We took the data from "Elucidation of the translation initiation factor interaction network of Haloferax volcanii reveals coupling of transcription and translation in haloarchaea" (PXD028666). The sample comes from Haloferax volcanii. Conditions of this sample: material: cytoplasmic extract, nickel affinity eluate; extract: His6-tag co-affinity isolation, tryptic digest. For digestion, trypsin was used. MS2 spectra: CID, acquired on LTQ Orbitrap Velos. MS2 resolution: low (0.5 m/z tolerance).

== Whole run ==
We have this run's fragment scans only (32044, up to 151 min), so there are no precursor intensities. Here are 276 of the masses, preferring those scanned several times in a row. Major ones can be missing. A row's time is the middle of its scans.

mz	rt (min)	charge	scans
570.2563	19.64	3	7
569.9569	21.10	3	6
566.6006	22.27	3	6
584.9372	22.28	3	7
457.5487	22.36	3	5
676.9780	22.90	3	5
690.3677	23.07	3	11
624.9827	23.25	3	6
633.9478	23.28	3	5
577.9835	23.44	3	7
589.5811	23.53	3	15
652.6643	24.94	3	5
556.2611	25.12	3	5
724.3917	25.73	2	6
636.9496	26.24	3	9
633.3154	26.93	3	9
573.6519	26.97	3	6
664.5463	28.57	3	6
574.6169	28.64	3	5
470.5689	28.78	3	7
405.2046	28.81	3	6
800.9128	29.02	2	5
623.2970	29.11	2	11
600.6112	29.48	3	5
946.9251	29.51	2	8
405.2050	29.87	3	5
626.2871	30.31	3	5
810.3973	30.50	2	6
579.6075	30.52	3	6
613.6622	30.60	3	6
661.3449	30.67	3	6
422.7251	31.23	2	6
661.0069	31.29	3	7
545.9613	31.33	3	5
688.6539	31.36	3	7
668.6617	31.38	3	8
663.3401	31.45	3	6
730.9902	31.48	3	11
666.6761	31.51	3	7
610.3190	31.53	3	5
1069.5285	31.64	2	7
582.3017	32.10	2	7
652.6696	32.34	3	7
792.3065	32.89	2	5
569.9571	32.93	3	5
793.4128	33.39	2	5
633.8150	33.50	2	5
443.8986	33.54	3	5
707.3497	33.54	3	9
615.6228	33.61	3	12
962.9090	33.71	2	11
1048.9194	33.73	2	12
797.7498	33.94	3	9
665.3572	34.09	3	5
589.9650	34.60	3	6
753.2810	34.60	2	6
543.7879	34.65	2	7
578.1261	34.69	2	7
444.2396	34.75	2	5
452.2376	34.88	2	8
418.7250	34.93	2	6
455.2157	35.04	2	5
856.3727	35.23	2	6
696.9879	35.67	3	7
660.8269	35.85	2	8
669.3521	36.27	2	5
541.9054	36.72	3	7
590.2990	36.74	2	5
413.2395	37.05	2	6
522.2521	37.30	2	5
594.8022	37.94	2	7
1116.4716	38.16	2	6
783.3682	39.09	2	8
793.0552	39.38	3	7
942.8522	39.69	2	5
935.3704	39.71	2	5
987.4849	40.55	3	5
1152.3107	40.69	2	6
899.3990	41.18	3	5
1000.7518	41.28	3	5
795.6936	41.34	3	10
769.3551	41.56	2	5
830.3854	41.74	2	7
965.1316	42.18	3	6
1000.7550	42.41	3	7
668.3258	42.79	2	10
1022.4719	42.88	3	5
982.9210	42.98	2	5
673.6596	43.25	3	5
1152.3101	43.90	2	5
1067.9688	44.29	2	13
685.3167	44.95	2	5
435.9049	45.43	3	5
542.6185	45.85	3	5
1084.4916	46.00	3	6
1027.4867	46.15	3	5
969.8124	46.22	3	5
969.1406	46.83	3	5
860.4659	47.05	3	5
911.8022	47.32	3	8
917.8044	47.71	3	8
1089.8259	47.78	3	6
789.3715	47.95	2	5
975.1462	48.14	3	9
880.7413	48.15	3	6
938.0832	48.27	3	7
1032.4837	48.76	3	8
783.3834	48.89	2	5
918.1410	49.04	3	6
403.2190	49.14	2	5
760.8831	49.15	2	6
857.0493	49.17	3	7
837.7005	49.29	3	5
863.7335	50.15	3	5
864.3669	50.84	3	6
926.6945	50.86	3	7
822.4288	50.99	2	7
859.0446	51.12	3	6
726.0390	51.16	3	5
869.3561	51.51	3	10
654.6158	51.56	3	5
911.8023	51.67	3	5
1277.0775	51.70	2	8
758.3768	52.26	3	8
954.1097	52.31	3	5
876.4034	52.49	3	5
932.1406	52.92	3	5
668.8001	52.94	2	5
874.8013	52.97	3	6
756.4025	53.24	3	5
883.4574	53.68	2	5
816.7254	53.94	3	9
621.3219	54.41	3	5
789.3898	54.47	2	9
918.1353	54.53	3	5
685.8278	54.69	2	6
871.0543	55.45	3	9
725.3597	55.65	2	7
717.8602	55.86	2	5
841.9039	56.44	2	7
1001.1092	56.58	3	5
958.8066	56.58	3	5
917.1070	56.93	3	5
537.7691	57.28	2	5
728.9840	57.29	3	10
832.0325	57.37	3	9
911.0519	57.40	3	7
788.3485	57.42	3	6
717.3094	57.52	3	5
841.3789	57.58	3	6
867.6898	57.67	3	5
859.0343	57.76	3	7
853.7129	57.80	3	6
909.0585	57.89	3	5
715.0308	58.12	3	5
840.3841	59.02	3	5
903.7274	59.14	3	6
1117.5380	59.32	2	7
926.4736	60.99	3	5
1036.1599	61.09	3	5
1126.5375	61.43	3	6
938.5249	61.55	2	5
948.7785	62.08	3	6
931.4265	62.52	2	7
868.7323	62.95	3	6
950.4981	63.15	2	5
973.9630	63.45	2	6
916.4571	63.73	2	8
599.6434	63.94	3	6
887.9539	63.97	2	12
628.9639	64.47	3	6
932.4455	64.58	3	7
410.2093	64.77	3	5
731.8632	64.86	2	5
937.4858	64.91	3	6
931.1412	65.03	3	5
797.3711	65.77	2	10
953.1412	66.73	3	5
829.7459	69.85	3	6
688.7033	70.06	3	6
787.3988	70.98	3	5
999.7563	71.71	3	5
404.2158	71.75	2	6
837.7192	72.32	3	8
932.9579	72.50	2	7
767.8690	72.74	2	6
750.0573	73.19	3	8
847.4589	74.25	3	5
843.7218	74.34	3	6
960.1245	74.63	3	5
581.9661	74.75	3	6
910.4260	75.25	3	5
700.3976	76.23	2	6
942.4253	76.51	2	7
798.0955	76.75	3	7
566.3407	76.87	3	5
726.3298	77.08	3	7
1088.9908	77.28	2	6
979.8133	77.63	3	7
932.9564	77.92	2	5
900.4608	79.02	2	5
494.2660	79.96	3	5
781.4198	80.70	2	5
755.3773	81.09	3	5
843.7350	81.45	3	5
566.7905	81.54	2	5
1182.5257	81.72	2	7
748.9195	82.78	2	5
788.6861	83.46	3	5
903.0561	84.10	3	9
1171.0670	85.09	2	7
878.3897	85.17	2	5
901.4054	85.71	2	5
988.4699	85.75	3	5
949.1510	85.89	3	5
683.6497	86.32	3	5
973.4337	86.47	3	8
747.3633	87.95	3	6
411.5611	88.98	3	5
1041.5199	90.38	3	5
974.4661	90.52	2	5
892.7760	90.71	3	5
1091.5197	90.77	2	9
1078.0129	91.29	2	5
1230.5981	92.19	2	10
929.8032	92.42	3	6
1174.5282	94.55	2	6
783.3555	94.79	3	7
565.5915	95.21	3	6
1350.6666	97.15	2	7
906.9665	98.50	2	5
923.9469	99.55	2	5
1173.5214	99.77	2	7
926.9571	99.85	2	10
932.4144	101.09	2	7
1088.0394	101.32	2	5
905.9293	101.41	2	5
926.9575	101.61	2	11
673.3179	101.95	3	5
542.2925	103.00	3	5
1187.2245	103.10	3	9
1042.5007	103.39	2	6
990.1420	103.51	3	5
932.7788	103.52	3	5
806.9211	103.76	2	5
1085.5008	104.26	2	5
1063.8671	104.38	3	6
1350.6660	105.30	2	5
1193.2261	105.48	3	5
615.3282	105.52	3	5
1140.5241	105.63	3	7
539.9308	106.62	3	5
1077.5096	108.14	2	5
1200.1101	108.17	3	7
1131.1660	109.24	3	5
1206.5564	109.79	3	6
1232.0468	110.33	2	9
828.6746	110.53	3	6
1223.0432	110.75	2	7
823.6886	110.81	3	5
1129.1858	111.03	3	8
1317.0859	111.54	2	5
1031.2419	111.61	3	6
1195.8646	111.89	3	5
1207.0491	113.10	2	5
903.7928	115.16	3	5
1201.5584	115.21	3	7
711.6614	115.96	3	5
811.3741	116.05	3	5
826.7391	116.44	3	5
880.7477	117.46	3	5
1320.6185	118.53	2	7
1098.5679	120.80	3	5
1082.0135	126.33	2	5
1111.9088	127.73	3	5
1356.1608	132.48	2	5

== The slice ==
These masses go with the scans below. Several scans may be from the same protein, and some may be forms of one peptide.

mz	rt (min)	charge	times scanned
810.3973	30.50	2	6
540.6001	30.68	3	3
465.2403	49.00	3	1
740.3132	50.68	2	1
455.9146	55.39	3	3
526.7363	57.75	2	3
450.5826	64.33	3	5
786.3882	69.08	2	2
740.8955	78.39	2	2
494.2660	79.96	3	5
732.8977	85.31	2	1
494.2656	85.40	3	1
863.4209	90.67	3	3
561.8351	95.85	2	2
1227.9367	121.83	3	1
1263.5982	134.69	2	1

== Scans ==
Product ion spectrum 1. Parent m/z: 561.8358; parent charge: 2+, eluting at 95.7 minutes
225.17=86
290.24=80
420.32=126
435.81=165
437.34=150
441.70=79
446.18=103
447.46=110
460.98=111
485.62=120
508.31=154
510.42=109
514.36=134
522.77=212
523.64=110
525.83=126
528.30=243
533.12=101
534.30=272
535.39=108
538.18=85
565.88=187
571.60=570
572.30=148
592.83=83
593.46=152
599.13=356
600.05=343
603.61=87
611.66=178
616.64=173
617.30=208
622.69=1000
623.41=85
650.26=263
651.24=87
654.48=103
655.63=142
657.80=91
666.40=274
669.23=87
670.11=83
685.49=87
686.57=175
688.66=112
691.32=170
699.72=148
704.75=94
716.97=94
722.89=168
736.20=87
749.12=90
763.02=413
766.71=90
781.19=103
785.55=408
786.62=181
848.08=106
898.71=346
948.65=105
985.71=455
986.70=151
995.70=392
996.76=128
Top hit: HSLVDILVAR
Assignment confidence: confident, 99%
Alternatives: none found
Source protein: AAA family ATPase (JK351_09200, A0A8T5CMN0)
Explained peaks: 571.60 (y5), 985.71 (y9), 785.55 (y7), 898.71 (y8), 534.30 (b5-H2O), 786.62 (y7 13C), 686.57 (y6), 986.70 (y9 13C), 437.34 (b4), 535.39 (b5-H2O 13C), 948.65 (b9), 225.17 (b2)

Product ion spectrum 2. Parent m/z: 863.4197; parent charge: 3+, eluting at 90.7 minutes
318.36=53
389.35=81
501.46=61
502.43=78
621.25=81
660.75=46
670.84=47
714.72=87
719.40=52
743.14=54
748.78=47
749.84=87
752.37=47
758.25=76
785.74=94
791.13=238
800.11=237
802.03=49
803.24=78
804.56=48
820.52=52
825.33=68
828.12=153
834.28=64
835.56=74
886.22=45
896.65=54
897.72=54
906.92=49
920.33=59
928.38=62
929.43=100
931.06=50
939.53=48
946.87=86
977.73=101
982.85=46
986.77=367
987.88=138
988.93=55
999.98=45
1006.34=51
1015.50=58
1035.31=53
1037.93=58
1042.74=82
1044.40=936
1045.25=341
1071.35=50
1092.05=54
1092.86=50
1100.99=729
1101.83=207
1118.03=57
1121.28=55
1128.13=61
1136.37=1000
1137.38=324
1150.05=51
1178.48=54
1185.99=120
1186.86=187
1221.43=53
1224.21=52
Top hit: AFVALDDEETASVSTATEHIAASPR
Assignment confidence: confident, 99%
Alternatives: none found
Source protein: AAA family ATPase (JK351_09200, A0A8T5CMN0)
Explained peaks: 1136.37 (y22++), 1044.40 (b20++ or y20++), 1100.99 (y21++), 986.77 (y19++), 791.13 (y16-H2O++ or y23+++), 800.11 (y16++), 1185.99 (y23++), 977.73 (y19-H2O++), 929.43 (y18++), 749.84 (y15++), 621.25 (y12++), 389.35 (b4), 502.43 (b5), 501.46 (y5), 318.36 (b3), 804.56 (b16++)

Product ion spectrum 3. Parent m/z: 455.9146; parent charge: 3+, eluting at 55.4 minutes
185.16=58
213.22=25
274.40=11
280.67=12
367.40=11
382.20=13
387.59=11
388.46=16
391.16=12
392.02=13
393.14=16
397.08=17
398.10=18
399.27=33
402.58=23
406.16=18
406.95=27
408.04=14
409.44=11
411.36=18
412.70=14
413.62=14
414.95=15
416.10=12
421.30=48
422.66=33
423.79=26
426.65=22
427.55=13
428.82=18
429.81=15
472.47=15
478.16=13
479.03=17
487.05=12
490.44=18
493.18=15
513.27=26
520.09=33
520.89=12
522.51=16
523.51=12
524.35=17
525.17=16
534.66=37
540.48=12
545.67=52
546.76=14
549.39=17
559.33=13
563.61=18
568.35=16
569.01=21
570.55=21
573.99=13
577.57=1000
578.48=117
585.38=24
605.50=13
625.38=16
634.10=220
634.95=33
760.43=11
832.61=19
Top hit: VLGRYGDAIM[Oxidation]VR
Assignment confidence: confident, 99%
Alternatives: none found
Source protein: Ornithine carbamoyltransferase (argF, A0A8T5C211)
Explained peaks: 577.57 (y10++), 634.10 (y11++), 421.30 (y3), 213.22 (b2)

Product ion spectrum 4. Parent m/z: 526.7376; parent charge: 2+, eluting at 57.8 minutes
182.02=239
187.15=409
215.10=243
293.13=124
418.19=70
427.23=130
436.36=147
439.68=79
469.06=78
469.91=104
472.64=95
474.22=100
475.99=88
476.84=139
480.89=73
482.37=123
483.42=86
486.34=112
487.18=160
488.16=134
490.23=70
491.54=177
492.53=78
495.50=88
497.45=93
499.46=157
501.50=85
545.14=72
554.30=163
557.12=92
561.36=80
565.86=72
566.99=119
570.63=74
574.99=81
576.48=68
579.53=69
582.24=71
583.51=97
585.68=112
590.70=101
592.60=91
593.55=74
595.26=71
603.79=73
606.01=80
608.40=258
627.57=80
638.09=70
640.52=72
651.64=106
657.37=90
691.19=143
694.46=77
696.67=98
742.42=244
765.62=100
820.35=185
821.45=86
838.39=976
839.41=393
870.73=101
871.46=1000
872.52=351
Top hit: TLFHAGDEY
Assignment confidence: confident, 99%
Alternatives: none found
Source protein: Uncharacterized protein (JK351_01935, A0A8T5BW27)
Explained peaks: 871.46 (b8), 838.39 (y7), 187.15 (a2), 839.41 (y7 13C), 872.52 (b8 13C), 742.42 (b7), 215.10 (b2), 182.02 (y1), 820.35 (y7-H2O), 554.30 (y5), 499.46 (b4), 691.19 (y6), 293.13 (y2-H2O), 821.45 (y7-H2O 13C), 627.57 (b6)

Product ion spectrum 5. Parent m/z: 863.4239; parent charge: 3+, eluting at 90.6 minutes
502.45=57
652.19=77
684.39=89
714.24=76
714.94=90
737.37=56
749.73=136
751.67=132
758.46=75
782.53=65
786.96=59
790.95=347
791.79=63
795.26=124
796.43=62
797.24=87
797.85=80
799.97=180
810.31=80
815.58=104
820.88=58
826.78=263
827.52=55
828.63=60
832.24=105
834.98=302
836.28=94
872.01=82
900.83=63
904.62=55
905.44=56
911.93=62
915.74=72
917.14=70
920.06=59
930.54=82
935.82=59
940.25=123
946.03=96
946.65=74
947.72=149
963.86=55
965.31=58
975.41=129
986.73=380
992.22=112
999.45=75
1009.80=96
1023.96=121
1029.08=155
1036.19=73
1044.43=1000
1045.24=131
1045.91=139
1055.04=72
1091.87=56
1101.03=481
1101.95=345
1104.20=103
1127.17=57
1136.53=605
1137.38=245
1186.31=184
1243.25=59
The same precursor as scan 2 and at about the same time. The peaks in common include scan 2's b5, y15++, y16++, y19++ and y22++.
Top hit: AFVALDDEETASVSTATEHIAASPR
Assignment confidence: probable, 85%
Alternatives: other [unlikely, 15%]
Source protein: AAA family ATPase (JK351_09200, A0A8T5CMN0)
Explained peaks: 1044.43 (b20++ or y20++), 1136.53 (y22++), 986.73 (y19++), 790.95 (y23+++), 799.97 (y16++), 749.73 (y15++), 502.45 (b5)

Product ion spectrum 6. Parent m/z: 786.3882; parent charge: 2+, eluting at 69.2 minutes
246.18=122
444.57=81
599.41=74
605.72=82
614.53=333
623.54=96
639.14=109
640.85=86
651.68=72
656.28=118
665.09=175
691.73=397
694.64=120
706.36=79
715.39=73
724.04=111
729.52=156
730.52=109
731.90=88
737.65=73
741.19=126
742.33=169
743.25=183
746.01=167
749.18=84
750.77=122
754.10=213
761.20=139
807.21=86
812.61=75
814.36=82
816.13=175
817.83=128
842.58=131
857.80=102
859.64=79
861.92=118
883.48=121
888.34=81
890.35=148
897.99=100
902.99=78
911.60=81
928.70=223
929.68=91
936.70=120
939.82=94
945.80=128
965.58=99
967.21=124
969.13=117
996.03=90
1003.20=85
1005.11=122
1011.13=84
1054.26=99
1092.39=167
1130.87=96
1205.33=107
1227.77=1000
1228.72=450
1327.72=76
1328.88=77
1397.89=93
Top hit: TAATPTTSFAYVDAR
Assignment confidence: confident, 99%
Alternatives: none found
Source protein: AAA family ATPase (JK351_09200, A0A8T5CMN0)
Explained peaks: 1227.77 (y11), 1228.72 (y11 13C), 691.73 (y13-H2O++), 614.53 (y11++), 928.70 (y8), 665.09 (y12++), 246.18 (y2), 694.64 (y6), 623.54 (y5), 1130.87 (y10), 1397.89 (b14), 929.68 (y8 13C), 911.60 (y8-NH3), 1328.88 (y12)

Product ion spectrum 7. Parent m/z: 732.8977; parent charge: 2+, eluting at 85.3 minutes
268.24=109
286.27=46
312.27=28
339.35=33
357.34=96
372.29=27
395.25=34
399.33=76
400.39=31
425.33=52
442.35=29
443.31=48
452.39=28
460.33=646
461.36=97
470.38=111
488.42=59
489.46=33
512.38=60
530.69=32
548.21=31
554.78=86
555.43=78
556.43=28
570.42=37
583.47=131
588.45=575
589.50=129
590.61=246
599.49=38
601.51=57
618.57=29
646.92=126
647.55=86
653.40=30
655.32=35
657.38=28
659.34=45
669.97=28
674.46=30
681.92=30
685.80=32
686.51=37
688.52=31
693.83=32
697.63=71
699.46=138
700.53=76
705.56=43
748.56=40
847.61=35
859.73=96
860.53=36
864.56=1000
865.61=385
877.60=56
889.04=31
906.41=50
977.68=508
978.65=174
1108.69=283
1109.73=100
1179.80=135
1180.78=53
Top hit: ATLAMLFEKPSTR
Assignment confidence: confident, 99%
Alternatives: none found
Source protein: Ornithine carbamoyltransferase (argF, A0A8T5C211)
Explained peaks: 864.56 (y7), 460.33 (y4), 588.45 (y5), 977.68 (y8), 865.61 (y7 13C), 1108.69 (y9), 590.61 (y10++), 978.65 (y8 13C), 699.46 (y6-H2O), 1179.80 (y10), 583.47 (b6-H2O), 589.50 (y5 13C), 646.92 (y11++), 470.38 (b5-H2O), 268.24 (b3-H2O), 1109.73 (y9 13C), 461.36 (y4 13C), 357.34 (b4), 554.78 (y9++), 488.42 (b5), 601.51 (b6), 877.60 (b8), 1180.78 (y10 13C), 443.31 (y4-NH3), 286.27 (b3), 748.56 (b7), 570.42 (y5-H2O), 847.61 (y7-NH3), 339.35 (b4-H2O), 442.35 (y4-H2O)

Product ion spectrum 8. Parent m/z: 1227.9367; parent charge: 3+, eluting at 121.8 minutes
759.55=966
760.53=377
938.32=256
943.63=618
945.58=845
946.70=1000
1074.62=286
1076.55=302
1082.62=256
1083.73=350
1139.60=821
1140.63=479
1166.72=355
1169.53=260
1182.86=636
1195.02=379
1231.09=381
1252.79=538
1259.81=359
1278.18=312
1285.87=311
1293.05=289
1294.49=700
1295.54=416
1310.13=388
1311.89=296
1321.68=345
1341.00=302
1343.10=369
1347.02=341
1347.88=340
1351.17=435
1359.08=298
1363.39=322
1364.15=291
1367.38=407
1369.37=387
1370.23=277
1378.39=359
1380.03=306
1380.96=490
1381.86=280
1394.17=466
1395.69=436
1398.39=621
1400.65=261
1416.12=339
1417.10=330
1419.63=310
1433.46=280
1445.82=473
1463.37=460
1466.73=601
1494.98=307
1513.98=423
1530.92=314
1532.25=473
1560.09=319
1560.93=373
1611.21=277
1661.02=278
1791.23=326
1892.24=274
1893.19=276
Top hit: VSFETGMTELGGHALFLGPEDIQLGHGEPLSDTAR
Assignment confidence: probable, 90%
Alternatives: none found
Source protein: Ornithine carbamoyltransferase (argF, A0A8T5C211)
Explained peaks: 946.70 (y18++), 759.55 (y7), 945.58 (y9), 1139.60 (y11), 1294.49 (y25++), 1252.79 (y12), 1380.96 (y13), 1140.63 (y11 13C), 1351.17 (y26++), 1369.37 (b26++), 760.53 (y7 13C), 1560.09 (y30++), 1530.92 (b15), 1076.55 (y20++), 1381.86 (y13 13C), 1611.21 (b31++), 1893.19 (y18 13C), 1892.24 (y18), 1082.62 (y10)

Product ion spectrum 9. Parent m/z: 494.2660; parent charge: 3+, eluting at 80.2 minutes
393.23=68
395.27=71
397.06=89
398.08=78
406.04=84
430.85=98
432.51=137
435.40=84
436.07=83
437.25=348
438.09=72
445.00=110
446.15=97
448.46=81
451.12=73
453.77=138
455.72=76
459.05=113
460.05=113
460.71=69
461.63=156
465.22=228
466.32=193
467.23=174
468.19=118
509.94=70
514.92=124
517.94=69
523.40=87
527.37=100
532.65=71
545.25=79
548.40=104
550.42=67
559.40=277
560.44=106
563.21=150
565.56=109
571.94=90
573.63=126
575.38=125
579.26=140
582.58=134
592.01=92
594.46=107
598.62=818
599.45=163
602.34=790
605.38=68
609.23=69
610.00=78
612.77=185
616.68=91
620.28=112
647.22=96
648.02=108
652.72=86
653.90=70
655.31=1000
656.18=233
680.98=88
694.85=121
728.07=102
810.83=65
Top hit: ATLAM[Oxidation]LFEKPSTR
Assignment confidence: probable, 90%
Alternatives: none found
Source protein: Ornithine carbamoyltransferase (argF, A0A8T5C211)
Explained peaks: 655.31 (y11++), 598.62 (y10++), 437.25 (y11+++)

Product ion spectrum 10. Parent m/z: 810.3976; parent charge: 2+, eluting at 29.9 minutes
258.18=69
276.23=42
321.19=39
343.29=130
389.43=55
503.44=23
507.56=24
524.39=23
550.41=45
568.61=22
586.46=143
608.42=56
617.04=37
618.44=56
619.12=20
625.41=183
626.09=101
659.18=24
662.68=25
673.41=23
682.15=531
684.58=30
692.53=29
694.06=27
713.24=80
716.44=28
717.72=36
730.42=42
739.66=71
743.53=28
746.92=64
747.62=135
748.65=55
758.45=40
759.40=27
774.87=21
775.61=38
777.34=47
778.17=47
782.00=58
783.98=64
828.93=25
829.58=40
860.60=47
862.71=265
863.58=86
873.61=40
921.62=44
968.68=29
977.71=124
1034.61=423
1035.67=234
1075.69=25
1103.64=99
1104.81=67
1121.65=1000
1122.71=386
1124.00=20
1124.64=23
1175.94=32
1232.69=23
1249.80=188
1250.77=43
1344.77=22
Top hit: AADIKSGDDETQLTR
Assignment confidence: confident, 99%
Alternatives: none found
Source protein: Ornithine carbamoyltransferase (argF, A0A8T5C211)
Explained peaks: 1121.65 (y10), 682.15 (y12++), 1034.61 (y9), 1122.71 (y10 13C), 862.71 (y7), 1035.67 (y9 13C), 1249.80 (y11), 625.41 (b7-H2O or y11++), 586.46 (b6), 747.62 (y6), 343.29 (a4), 977.71 (y8), 1103.64 (b11), 863.58 (y7 13C), 739.66 (y13++), 1104.81 (b11 13C), 618.44 (y5), 748.65 (y6 13C), 389.43 (y3), 1250.77 (y11 13C), 276.23 (y2), 758.45 (b8), 873.61 (b9), 1232.69 (y11-NH3), 568.61 (b6-H2O)

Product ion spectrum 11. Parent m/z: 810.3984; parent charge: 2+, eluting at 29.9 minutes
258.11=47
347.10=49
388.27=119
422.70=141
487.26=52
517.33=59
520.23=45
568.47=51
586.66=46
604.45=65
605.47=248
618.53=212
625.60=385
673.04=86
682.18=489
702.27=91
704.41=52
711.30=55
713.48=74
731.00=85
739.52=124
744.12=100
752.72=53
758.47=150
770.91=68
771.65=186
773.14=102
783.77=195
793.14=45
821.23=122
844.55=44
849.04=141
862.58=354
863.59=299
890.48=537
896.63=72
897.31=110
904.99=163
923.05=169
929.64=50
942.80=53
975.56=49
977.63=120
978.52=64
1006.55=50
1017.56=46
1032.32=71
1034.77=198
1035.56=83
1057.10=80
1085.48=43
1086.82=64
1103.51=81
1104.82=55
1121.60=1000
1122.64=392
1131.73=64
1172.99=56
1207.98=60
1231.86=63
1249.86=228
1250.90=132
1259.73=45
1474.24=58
Same precursor as scan 10 and at about the same time. Shared peaks include that scan's y5, y7, y8, y9, y10, y11, y12++ and y13++.
Top hit: AADIKSGDDETQLTR
Assignment confidence: confident, 99%
Alternatives: none found
Source protein: Ornithine carbamoyltransferase (argF, A0A8T5C211)
Explained peaks: 1121.60 (y10), 682.18 (y12++), 1122.64 (y10 13C), 625.60 (y11++), 862.58 (y7), 1249.86 (y11), 618.53 (y5), 1034.77 (y9), 758.47 (b8), 1250.90 (y11 13C), 739.52 (y13++), 977.63 (y8), 673.04 (b13++ or y12-H2O++), 1103.51 (b11), 978.52 (y8 13C), 517.33 (y4), 568.47 (b6-H2O), 258.11 (b3), 1017.56 (y9-NH3), 844.55 (y7-H2O)

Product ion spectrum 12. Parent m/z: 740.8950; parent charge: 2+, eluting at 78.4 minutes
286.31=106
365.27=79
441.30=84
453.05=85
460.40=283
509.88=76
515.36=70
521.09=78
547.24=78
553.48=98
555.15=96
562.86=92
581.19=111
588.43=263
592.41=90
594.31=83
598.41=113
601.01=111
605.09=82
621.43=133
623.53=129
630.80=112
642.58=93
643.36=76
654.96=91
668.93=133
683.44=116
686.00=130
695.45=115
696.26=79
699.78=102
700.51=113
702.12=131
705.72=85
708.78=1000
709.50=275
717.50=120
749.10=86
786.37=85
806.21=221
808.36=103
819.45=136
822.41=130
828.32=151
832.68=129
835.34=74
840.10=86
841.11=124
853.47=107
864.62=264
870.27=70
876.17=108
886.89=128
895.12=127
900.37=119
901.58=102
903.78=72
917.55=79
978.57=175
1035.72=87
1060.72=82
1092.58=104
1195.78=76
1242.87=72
Against scan 7, the neutral mass is about 15.99 Da heavier. Recurring here: that scan's b3, y4, y5 and y7. Shifted by that mass, divided by the ion's charge: scan 7's y9++ to 562.86, y10 to 1195.78, y10++ to 598.41, y11++ to 654.96.
Top hit: ATLAM[Oxidation]LFEKPSTR
Assignment confidence: confident, 99%
Alternatives: none found
Source protein: Ornithine carbamoyltransferase (argF, A0A8T5C211)
Explained peaks: 460.40 (y4), 864.62 (y7), 588.43 (y5), 717.50 (y6), 700.51 (y6-NH3), 598.41 (y10++), 286.31 (b3), 562.86 (y9++), 654.96 (y11++), 705.72 (y12++), 1195.78 (y10)

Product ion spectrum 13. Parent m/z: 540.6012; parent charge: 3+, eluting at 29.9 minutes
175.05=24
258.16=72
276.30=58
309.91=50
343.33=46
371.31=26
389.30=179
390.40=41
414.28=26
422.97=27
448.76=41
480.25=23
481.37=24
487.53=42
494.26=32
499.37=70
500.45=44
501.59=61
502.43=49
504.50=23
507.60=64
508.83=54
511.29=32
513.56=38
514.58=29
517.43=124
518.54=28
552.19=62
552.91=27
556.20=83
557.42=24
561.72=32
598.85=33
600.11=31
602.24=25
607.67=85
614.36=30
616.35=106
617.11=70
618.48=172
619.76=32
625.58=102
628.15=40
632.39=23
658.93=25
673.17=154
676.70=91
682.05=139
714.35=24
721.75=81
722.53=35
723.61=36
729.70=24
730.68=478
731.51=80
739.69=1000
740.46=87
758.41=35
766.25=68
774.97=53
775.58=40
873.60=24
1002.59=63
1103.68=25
Same neutral mass as scan 11, in a different charge state and at about the same time. Shared peaks include scan 11's b3, b8, y4, y5, y11++, y12++ and y13++.
Top hit: AADIKSGDDETQLTR
Assignment confidence: confident, 99%
Alternatives: none found
Source protein: Ornithine carbamoyltransferase (argF, A0A8T5C211)
Explained peaks: 739.69 (y13++), 730.68 (y13-H2O++), 389.30 (y3), 618.48 (y5), 673.17 (b13++ or y12-H2O++), 682.05 (y12++), 517.43 (y4), 616.35 (b12++ or y11-H2O++), 625.58 (y11++), 607.67 (b12-H2O++), 258.16 (b3), 1002.59 (b10), 276.30 (y2), 774.97 (y14++), 343.33 (a4), 390.40 (y3 13C), 723.61 (b14++), 758.41 (b8), 518.54 (y4 13C), 873.60 (b9), 481.37 (b5-H2O)

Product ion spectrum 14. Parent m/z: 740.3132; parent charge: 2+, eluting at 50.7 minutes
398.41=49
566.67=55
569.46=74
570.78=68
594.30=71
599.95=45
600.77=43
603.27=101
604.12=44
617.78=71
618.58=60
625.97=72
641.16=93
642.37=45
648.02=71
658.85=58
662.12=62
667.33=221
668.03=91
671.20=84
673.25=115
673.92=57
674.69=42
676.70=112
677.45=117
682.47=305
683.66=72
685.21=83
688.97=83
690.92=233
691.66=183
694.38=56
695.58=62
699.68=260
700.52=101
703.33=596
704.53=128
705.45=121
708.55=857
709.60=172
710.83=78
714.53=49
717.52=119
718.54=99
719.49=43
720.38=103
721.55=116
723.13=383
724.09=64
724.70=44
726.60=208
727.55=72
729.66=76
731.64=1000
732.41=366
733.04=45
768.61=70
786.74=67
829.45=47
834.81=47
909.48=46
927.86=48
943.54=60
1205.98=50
Top hit: unknown

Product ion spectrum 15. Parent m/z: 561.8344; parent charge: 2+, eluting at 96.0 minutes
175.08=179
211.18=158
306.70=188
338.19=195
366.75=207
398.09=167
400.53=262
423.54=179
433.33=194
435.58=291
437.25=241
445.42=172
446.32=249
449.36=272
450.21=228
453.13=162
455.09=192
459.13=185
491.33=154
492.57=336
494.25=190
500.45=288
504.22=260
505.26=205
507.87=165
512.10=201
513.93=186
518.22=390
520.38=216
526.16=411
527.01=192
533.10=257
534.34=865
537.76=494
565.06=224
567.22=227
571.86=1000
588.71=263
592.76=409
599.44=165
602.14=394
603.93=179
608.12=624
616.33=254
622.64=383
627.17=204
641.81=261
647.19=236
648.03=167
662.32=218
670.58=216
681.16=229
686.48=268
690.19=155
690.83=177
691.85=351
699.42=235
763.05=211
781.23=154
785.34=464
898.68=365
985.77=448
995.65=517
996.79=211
The same precursor as scan 1 and at about the same time. Shared peaks include that scan's b4, y6, y7, y8 and y9.
Top hit: HSLVDILVAR
Assignment confidence: confident, 99%
Alternatives: none found
Source protein: AAA family ATPase (JK351_09200, A0A8T5CMN0)
Explained peaks: 534.34 (b5-H2O), 785.34 (y7), 985.77 (y9), 898.68 (y8), 686.48 (y6), 437.25 (b4), 338.19 (b3), 175.08 (y1)

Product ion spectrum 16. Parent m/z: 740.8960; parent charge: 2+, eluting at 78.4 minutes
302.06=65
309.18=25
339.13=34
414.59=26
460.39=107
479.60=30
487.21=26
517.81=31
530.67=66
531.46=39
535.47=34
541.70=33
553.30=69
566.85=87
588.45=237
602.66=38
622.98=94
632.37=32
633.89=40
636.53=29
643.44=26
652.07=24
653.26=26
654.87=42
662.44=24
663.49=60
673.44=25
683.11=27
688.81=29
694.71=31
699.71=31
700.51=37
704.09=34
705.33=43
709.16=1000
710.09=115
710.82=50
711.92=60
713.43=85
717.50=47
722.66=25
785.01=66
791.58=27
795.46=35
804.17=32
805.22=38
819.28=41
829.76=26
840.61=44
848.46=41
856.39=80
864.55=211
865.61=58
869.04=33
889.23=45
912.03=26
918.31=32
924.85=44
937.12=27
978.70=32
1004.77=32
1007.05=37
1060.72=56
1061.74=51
The same precursor as scan 12 and at about the same time. Recurring here: scan 12's y4, y5, y6 and y7.
Top hit: ATLAM[Oxidation]LFEKPSTR
Assignment confidence: confident, 99%
Alternatives: none found
Source protein: Ornithine carbamoyltransferase (argF, A0A8T5C211)
Explained peaks: 588.45 (y5), 864.55 (y7), 460.39 (y4), 717.50 (y6)

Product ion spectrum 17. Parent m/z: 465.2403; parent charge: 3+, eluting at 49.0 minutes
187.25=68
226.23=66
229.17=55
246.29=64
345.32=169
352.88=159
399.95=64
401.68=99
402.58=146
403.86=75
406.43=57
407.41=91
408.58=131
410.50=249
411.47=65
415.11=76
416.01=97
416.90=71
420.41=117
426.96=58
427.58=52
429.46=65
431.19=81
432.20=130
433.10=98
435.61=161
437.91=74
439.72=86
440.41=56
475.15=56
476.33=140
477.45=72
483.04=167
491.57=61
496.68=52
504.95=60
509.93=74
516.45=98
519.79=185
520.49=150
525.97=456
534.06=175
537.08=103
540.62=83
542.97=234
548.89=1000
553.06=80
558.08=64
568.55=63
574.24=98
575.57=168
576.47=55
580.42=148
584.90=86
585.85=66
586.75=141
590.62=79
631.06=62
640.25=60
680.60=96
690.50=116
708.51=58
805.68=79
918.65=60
Top hit: PQIHLDDETVAR
Assignment confidence: confident, 99%
Alternatives: none found
Source protein: Uncharacterized protein (JK351_01935, A0A8T5BW27)
Explained peaks: 410.50 (b7++), 345.32 (y3), 352.88 (b6++ or y9+++), 476.33 (b4), 690.50 (y6), 516.45 (b9-H2O++), 584.90 (y10++), 226.23 (b2), 246.29 (y2), 918.65 (y8)

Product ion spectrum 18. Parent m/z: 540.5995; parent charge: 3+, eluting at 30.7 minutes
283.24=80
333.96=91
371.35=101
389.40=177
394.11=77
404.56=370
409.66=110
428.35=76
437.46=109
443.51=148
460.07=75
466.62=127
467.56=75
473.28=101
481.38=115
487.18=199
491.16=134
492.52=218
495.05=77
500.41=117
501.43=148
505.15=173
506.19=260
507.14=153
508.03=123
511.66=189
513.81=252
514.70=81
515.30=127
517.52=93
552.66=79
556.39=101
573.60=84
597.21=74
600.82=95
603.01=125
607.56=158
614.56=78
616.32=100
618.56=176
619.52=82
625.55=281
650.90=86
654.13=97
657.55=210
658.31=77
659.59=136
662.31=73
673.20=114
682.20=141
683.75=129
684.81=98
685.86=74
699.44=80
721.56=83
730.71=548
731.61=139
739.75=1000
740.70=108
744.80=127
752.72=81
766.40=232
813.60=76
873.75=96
Same precursor as scan 13. The peaks in common include that scan's y3, y11++ and y13++.
Top hit: AADIKSGDDETQLTR
Assignment confidence: confident, 99%
Alternatives: none found
Source protein: Ornithine carbamoyltransferase (argF, A0A8T5C211)
Explained peaks: 739.75 (y13++), 625.55 (y11++), 389.40 (y3), 437.46 (b9++), 616.32 (b12++ or y11-H2O++), 428.35 (b9-H2O++)

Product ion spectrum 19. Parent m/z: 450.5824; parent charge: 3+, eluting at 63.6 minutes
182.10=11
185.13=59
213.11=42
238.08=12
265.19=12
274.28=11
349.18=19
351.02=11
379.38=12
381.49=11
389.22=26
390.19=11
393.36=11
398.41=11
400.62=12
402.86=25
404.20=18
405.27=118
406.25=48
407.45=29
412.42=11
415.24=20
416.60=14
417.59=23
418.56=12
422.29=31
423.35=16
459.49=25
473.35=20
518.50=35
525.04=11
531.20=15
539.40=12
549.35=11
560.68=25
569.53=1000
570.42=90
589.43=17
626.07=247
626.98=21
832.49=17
Relative to scan 3, this peptide measures about 16.00 Da lighter. Recurring here: scan 3's b2. Moved by the same mass, divided by the ion's charge: that scan's y3 to 405.27, y10++ to 569.53, y11++ to 626.07.
Top hit: VLGRYGDAIMVR
Assignment confidence: confident, 99%
Alternatives: none found
Source protein: Ornithine carbamoyltransferase (argF, A0A8T5C211)
Explained peaks: 569.53 (y10++), 626.07 (y11++), 405.27 (y3), 185.13 (a2), 213.11 (b2), 518.50 (y4), 417.59 (y11+++)

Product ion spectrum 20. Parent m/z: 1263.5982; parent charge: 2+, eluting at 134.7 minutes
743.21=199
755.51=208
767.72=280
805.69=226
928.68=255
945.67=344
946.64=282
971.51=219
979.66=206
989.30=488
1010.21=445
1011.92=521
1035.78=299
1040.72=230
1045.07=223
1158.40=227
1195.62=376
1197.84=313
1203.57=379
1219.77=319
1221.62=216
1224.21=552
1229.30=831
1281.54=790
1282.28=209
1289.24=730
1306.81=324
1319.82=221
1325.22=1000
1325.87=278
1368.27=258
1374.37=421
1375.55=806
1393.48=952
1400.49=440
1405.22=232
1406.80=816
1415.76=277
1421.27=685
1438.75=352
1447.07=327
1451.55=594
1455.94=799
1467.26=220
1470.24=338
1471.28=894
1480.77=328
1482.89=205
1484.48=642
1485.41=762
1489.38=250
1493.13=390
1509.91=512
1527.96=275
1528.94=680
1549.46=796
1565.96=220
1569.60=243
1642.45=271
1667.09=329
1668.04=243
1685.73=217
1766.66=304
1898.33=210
Top hit: no confident match

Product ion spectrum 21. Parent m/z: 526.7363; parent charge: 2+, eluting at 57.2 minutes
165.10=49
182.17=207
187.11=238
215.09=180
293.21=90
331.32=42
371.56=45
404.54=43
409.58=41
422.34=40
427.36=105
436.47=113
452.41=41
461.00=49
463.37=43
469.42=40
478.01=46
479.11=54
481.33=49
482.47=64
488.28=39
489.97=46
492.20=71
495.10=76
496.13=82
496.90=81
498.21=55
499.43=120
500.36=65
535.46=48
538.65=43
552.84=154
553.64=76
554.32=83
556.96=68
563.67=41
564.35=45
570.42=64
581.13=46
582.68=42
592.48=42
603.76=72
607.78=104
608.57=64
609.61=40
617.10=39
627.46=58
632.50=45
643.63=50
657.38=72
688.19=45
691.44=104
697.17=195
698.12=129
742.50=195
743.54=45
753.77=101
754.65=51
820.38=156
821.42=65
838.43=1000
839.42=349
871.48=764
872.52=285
The same precursor as scan 4. Recurring here: that scan's b4, b6, b7, b8, y1, y5, y6 and y7.
Top hit: TLFHAGDEY
Assignment confidence: confident, 99%
Alternatives: none found
Source protein: Uncharacterized protein (JK351_01935, A0A8T5BW27)
Explained peaks: 838.43 (y7), 871.48 (b8), 839.42 (y7 13C), 872.52 (b8 13C), 187.11 (a2), 182.17 (y1), 742.50 (b7), 215.09 (b2), 820.38 (y7-H2O), 499.43 (b4), 436.47 (b8++), 691.44 (y6), 293.21 (y2-H2O), 554.32 (y5), 821.42 (y7-H2O 13C), 570.42 (b5), 627.46 (b6), 481.33 (b4-H2O), 743.54 (b7 13C)

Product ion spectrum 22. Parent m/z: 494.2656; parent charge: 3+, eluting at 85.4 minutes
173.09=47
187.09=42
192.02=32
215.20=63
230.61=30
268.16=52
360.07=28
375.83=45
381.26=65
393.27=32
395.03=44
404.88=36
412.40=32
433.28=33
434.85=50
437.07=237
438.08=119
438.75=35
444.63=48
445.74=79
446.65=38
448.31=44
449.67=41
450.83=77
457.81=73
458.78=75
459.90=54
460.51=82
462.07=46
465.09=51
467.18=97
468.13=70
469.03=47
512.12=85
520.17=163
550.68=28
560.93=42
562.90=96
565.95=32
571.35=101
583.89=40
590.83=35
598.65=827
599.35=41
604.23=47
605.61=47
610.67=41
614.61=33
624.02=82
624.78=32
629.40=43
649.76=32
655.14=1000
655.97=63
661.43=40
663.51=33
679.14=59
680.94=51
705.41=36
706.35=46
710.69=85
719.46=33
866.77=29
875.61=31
The same neutral mass as scan 12, at another charge, but 7 min later. The peaks in common include that scan's y4, y9++, y10++, y11++ and y12++.
Top hit: ATLAM[Oxidation]LFEKPSTR
Assignment confidence: probable, 90%
Alternatives: none found
Source protein: Ornithine carbamoyltransferase (argF, A0A8T5C211)
Explained peaks: 655.14 (y11++), 598.65 (y10++), 437.07 (y11+++), 571.35 (y5-NH3), 562.90 (y9++), 460.51 (y4), 173.09 (b2), 705.41 (y12++)

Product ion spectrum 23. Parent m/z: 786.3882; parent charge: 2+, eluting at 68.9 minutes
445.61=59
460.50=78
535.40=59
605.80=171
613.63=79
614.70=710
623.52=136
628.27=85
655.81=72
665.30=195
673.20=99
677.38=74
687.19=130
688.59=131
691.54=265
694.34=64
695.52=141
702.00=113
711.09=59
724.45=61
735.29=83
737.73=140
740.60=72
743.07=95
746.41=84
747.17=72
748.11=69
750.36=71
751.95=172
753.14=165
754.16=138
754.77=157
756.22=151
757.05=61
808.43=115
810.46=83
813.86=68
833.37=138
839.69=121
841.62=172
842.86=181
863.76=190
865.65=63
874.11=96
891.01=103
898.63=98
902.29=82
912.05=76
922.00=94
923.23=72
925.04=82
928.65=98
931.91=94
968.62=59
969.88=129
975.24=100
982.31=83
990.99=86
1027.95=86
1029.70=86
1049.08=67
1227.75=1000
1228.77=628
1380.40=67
Same precursor as scan 6 and at about the same time. The peaks in common include that scan's y5, y6, y8, y11, y11++ and y12++.
Top hit: TAATPTTSFAYVDAR
Assignment confidence: confident, 99%
Alternatives: none found
Source protein: AAA family ATPase (JK351_09200, A0A8T5CMN0)
Explained peaks: 1227.75 (y11), 614.70 (y11++), 1228.77 (y11 13C), 665.30 (y12++), 841.62 (y7), 623.52 (y5), 928.65 (y8), 1029.70 (y9), 460.50 (y4), 677.38 (y6-NH3), 694.34 (y6)

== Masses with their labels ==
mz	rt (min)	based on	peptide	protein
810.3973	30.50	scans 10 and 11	AADIKSGDDETQLTR	argF
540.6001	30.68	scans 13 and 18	AADIKSGDDETQLTR	argF
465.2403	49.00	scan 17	PQIHLDDETVAR	Uncharacterized protein (A0A8T5BW27)
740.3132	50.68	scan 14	unknown	-
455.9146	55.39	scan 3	VLGRYGDAIM[Oxidation]VR	argF
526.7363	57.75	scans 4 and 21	TLFHAGDEY	Uncharacterized protein (A0A8T5BW27)
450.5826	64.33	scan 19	VLGRYGDAIMVR	argF
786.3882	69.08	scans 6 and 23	TAATPTTSFAYVDAR	AAA family ATPase (A0A8T5CMN0)
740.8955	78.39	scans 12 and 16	ATLAM[Oxidation]LFEKPSTR	argF
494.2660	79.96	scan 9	ATLAM[Oxidation]LFEKPSTR	argF
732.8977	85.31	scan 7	ATLAMLFEKPSTR	argF
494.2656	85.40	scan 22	ATLAM[Oxidation]LFEKPSTR	argF
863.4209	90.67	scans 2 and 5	AFVALDDEETASVSTATEHIAASPR	AAA family ATPase (A0A8T5CMN0)
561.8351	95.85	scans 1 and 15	HSLVDILVAR	AAA family ATPase (A0A8T5CMN0)
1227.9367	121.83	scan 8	VSFETGMTELGGHALFLGPEDIQLGHGEPLSDTAR	argF
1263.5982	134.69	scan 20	unknown	-

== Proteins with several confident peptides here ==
- Scans 1, 2, 5, 6, 15 and 23: 3 peptides of AAA family ATPase (JK351_09200, A0A8T5CMN0). These scans cover residues 100-114, 227-236 and 319-343 of its 400 residues.
- Scans 3, 7, 8, 9, 10, 11, 12, 13, 16, 18, 19 and 22: 4 peptides of Ornithine carbamoyltransferase (argF, A0A8T5C211). These scans cover residues 25-52 and 55-101 of its 299 residues.
- Scans 4, 17 and 21: 2 peptides of Uncharacterized protein (JK351_01935, A0A8T5BW27). These scans cover residues 2-13 and 41-49 of its 49 residues.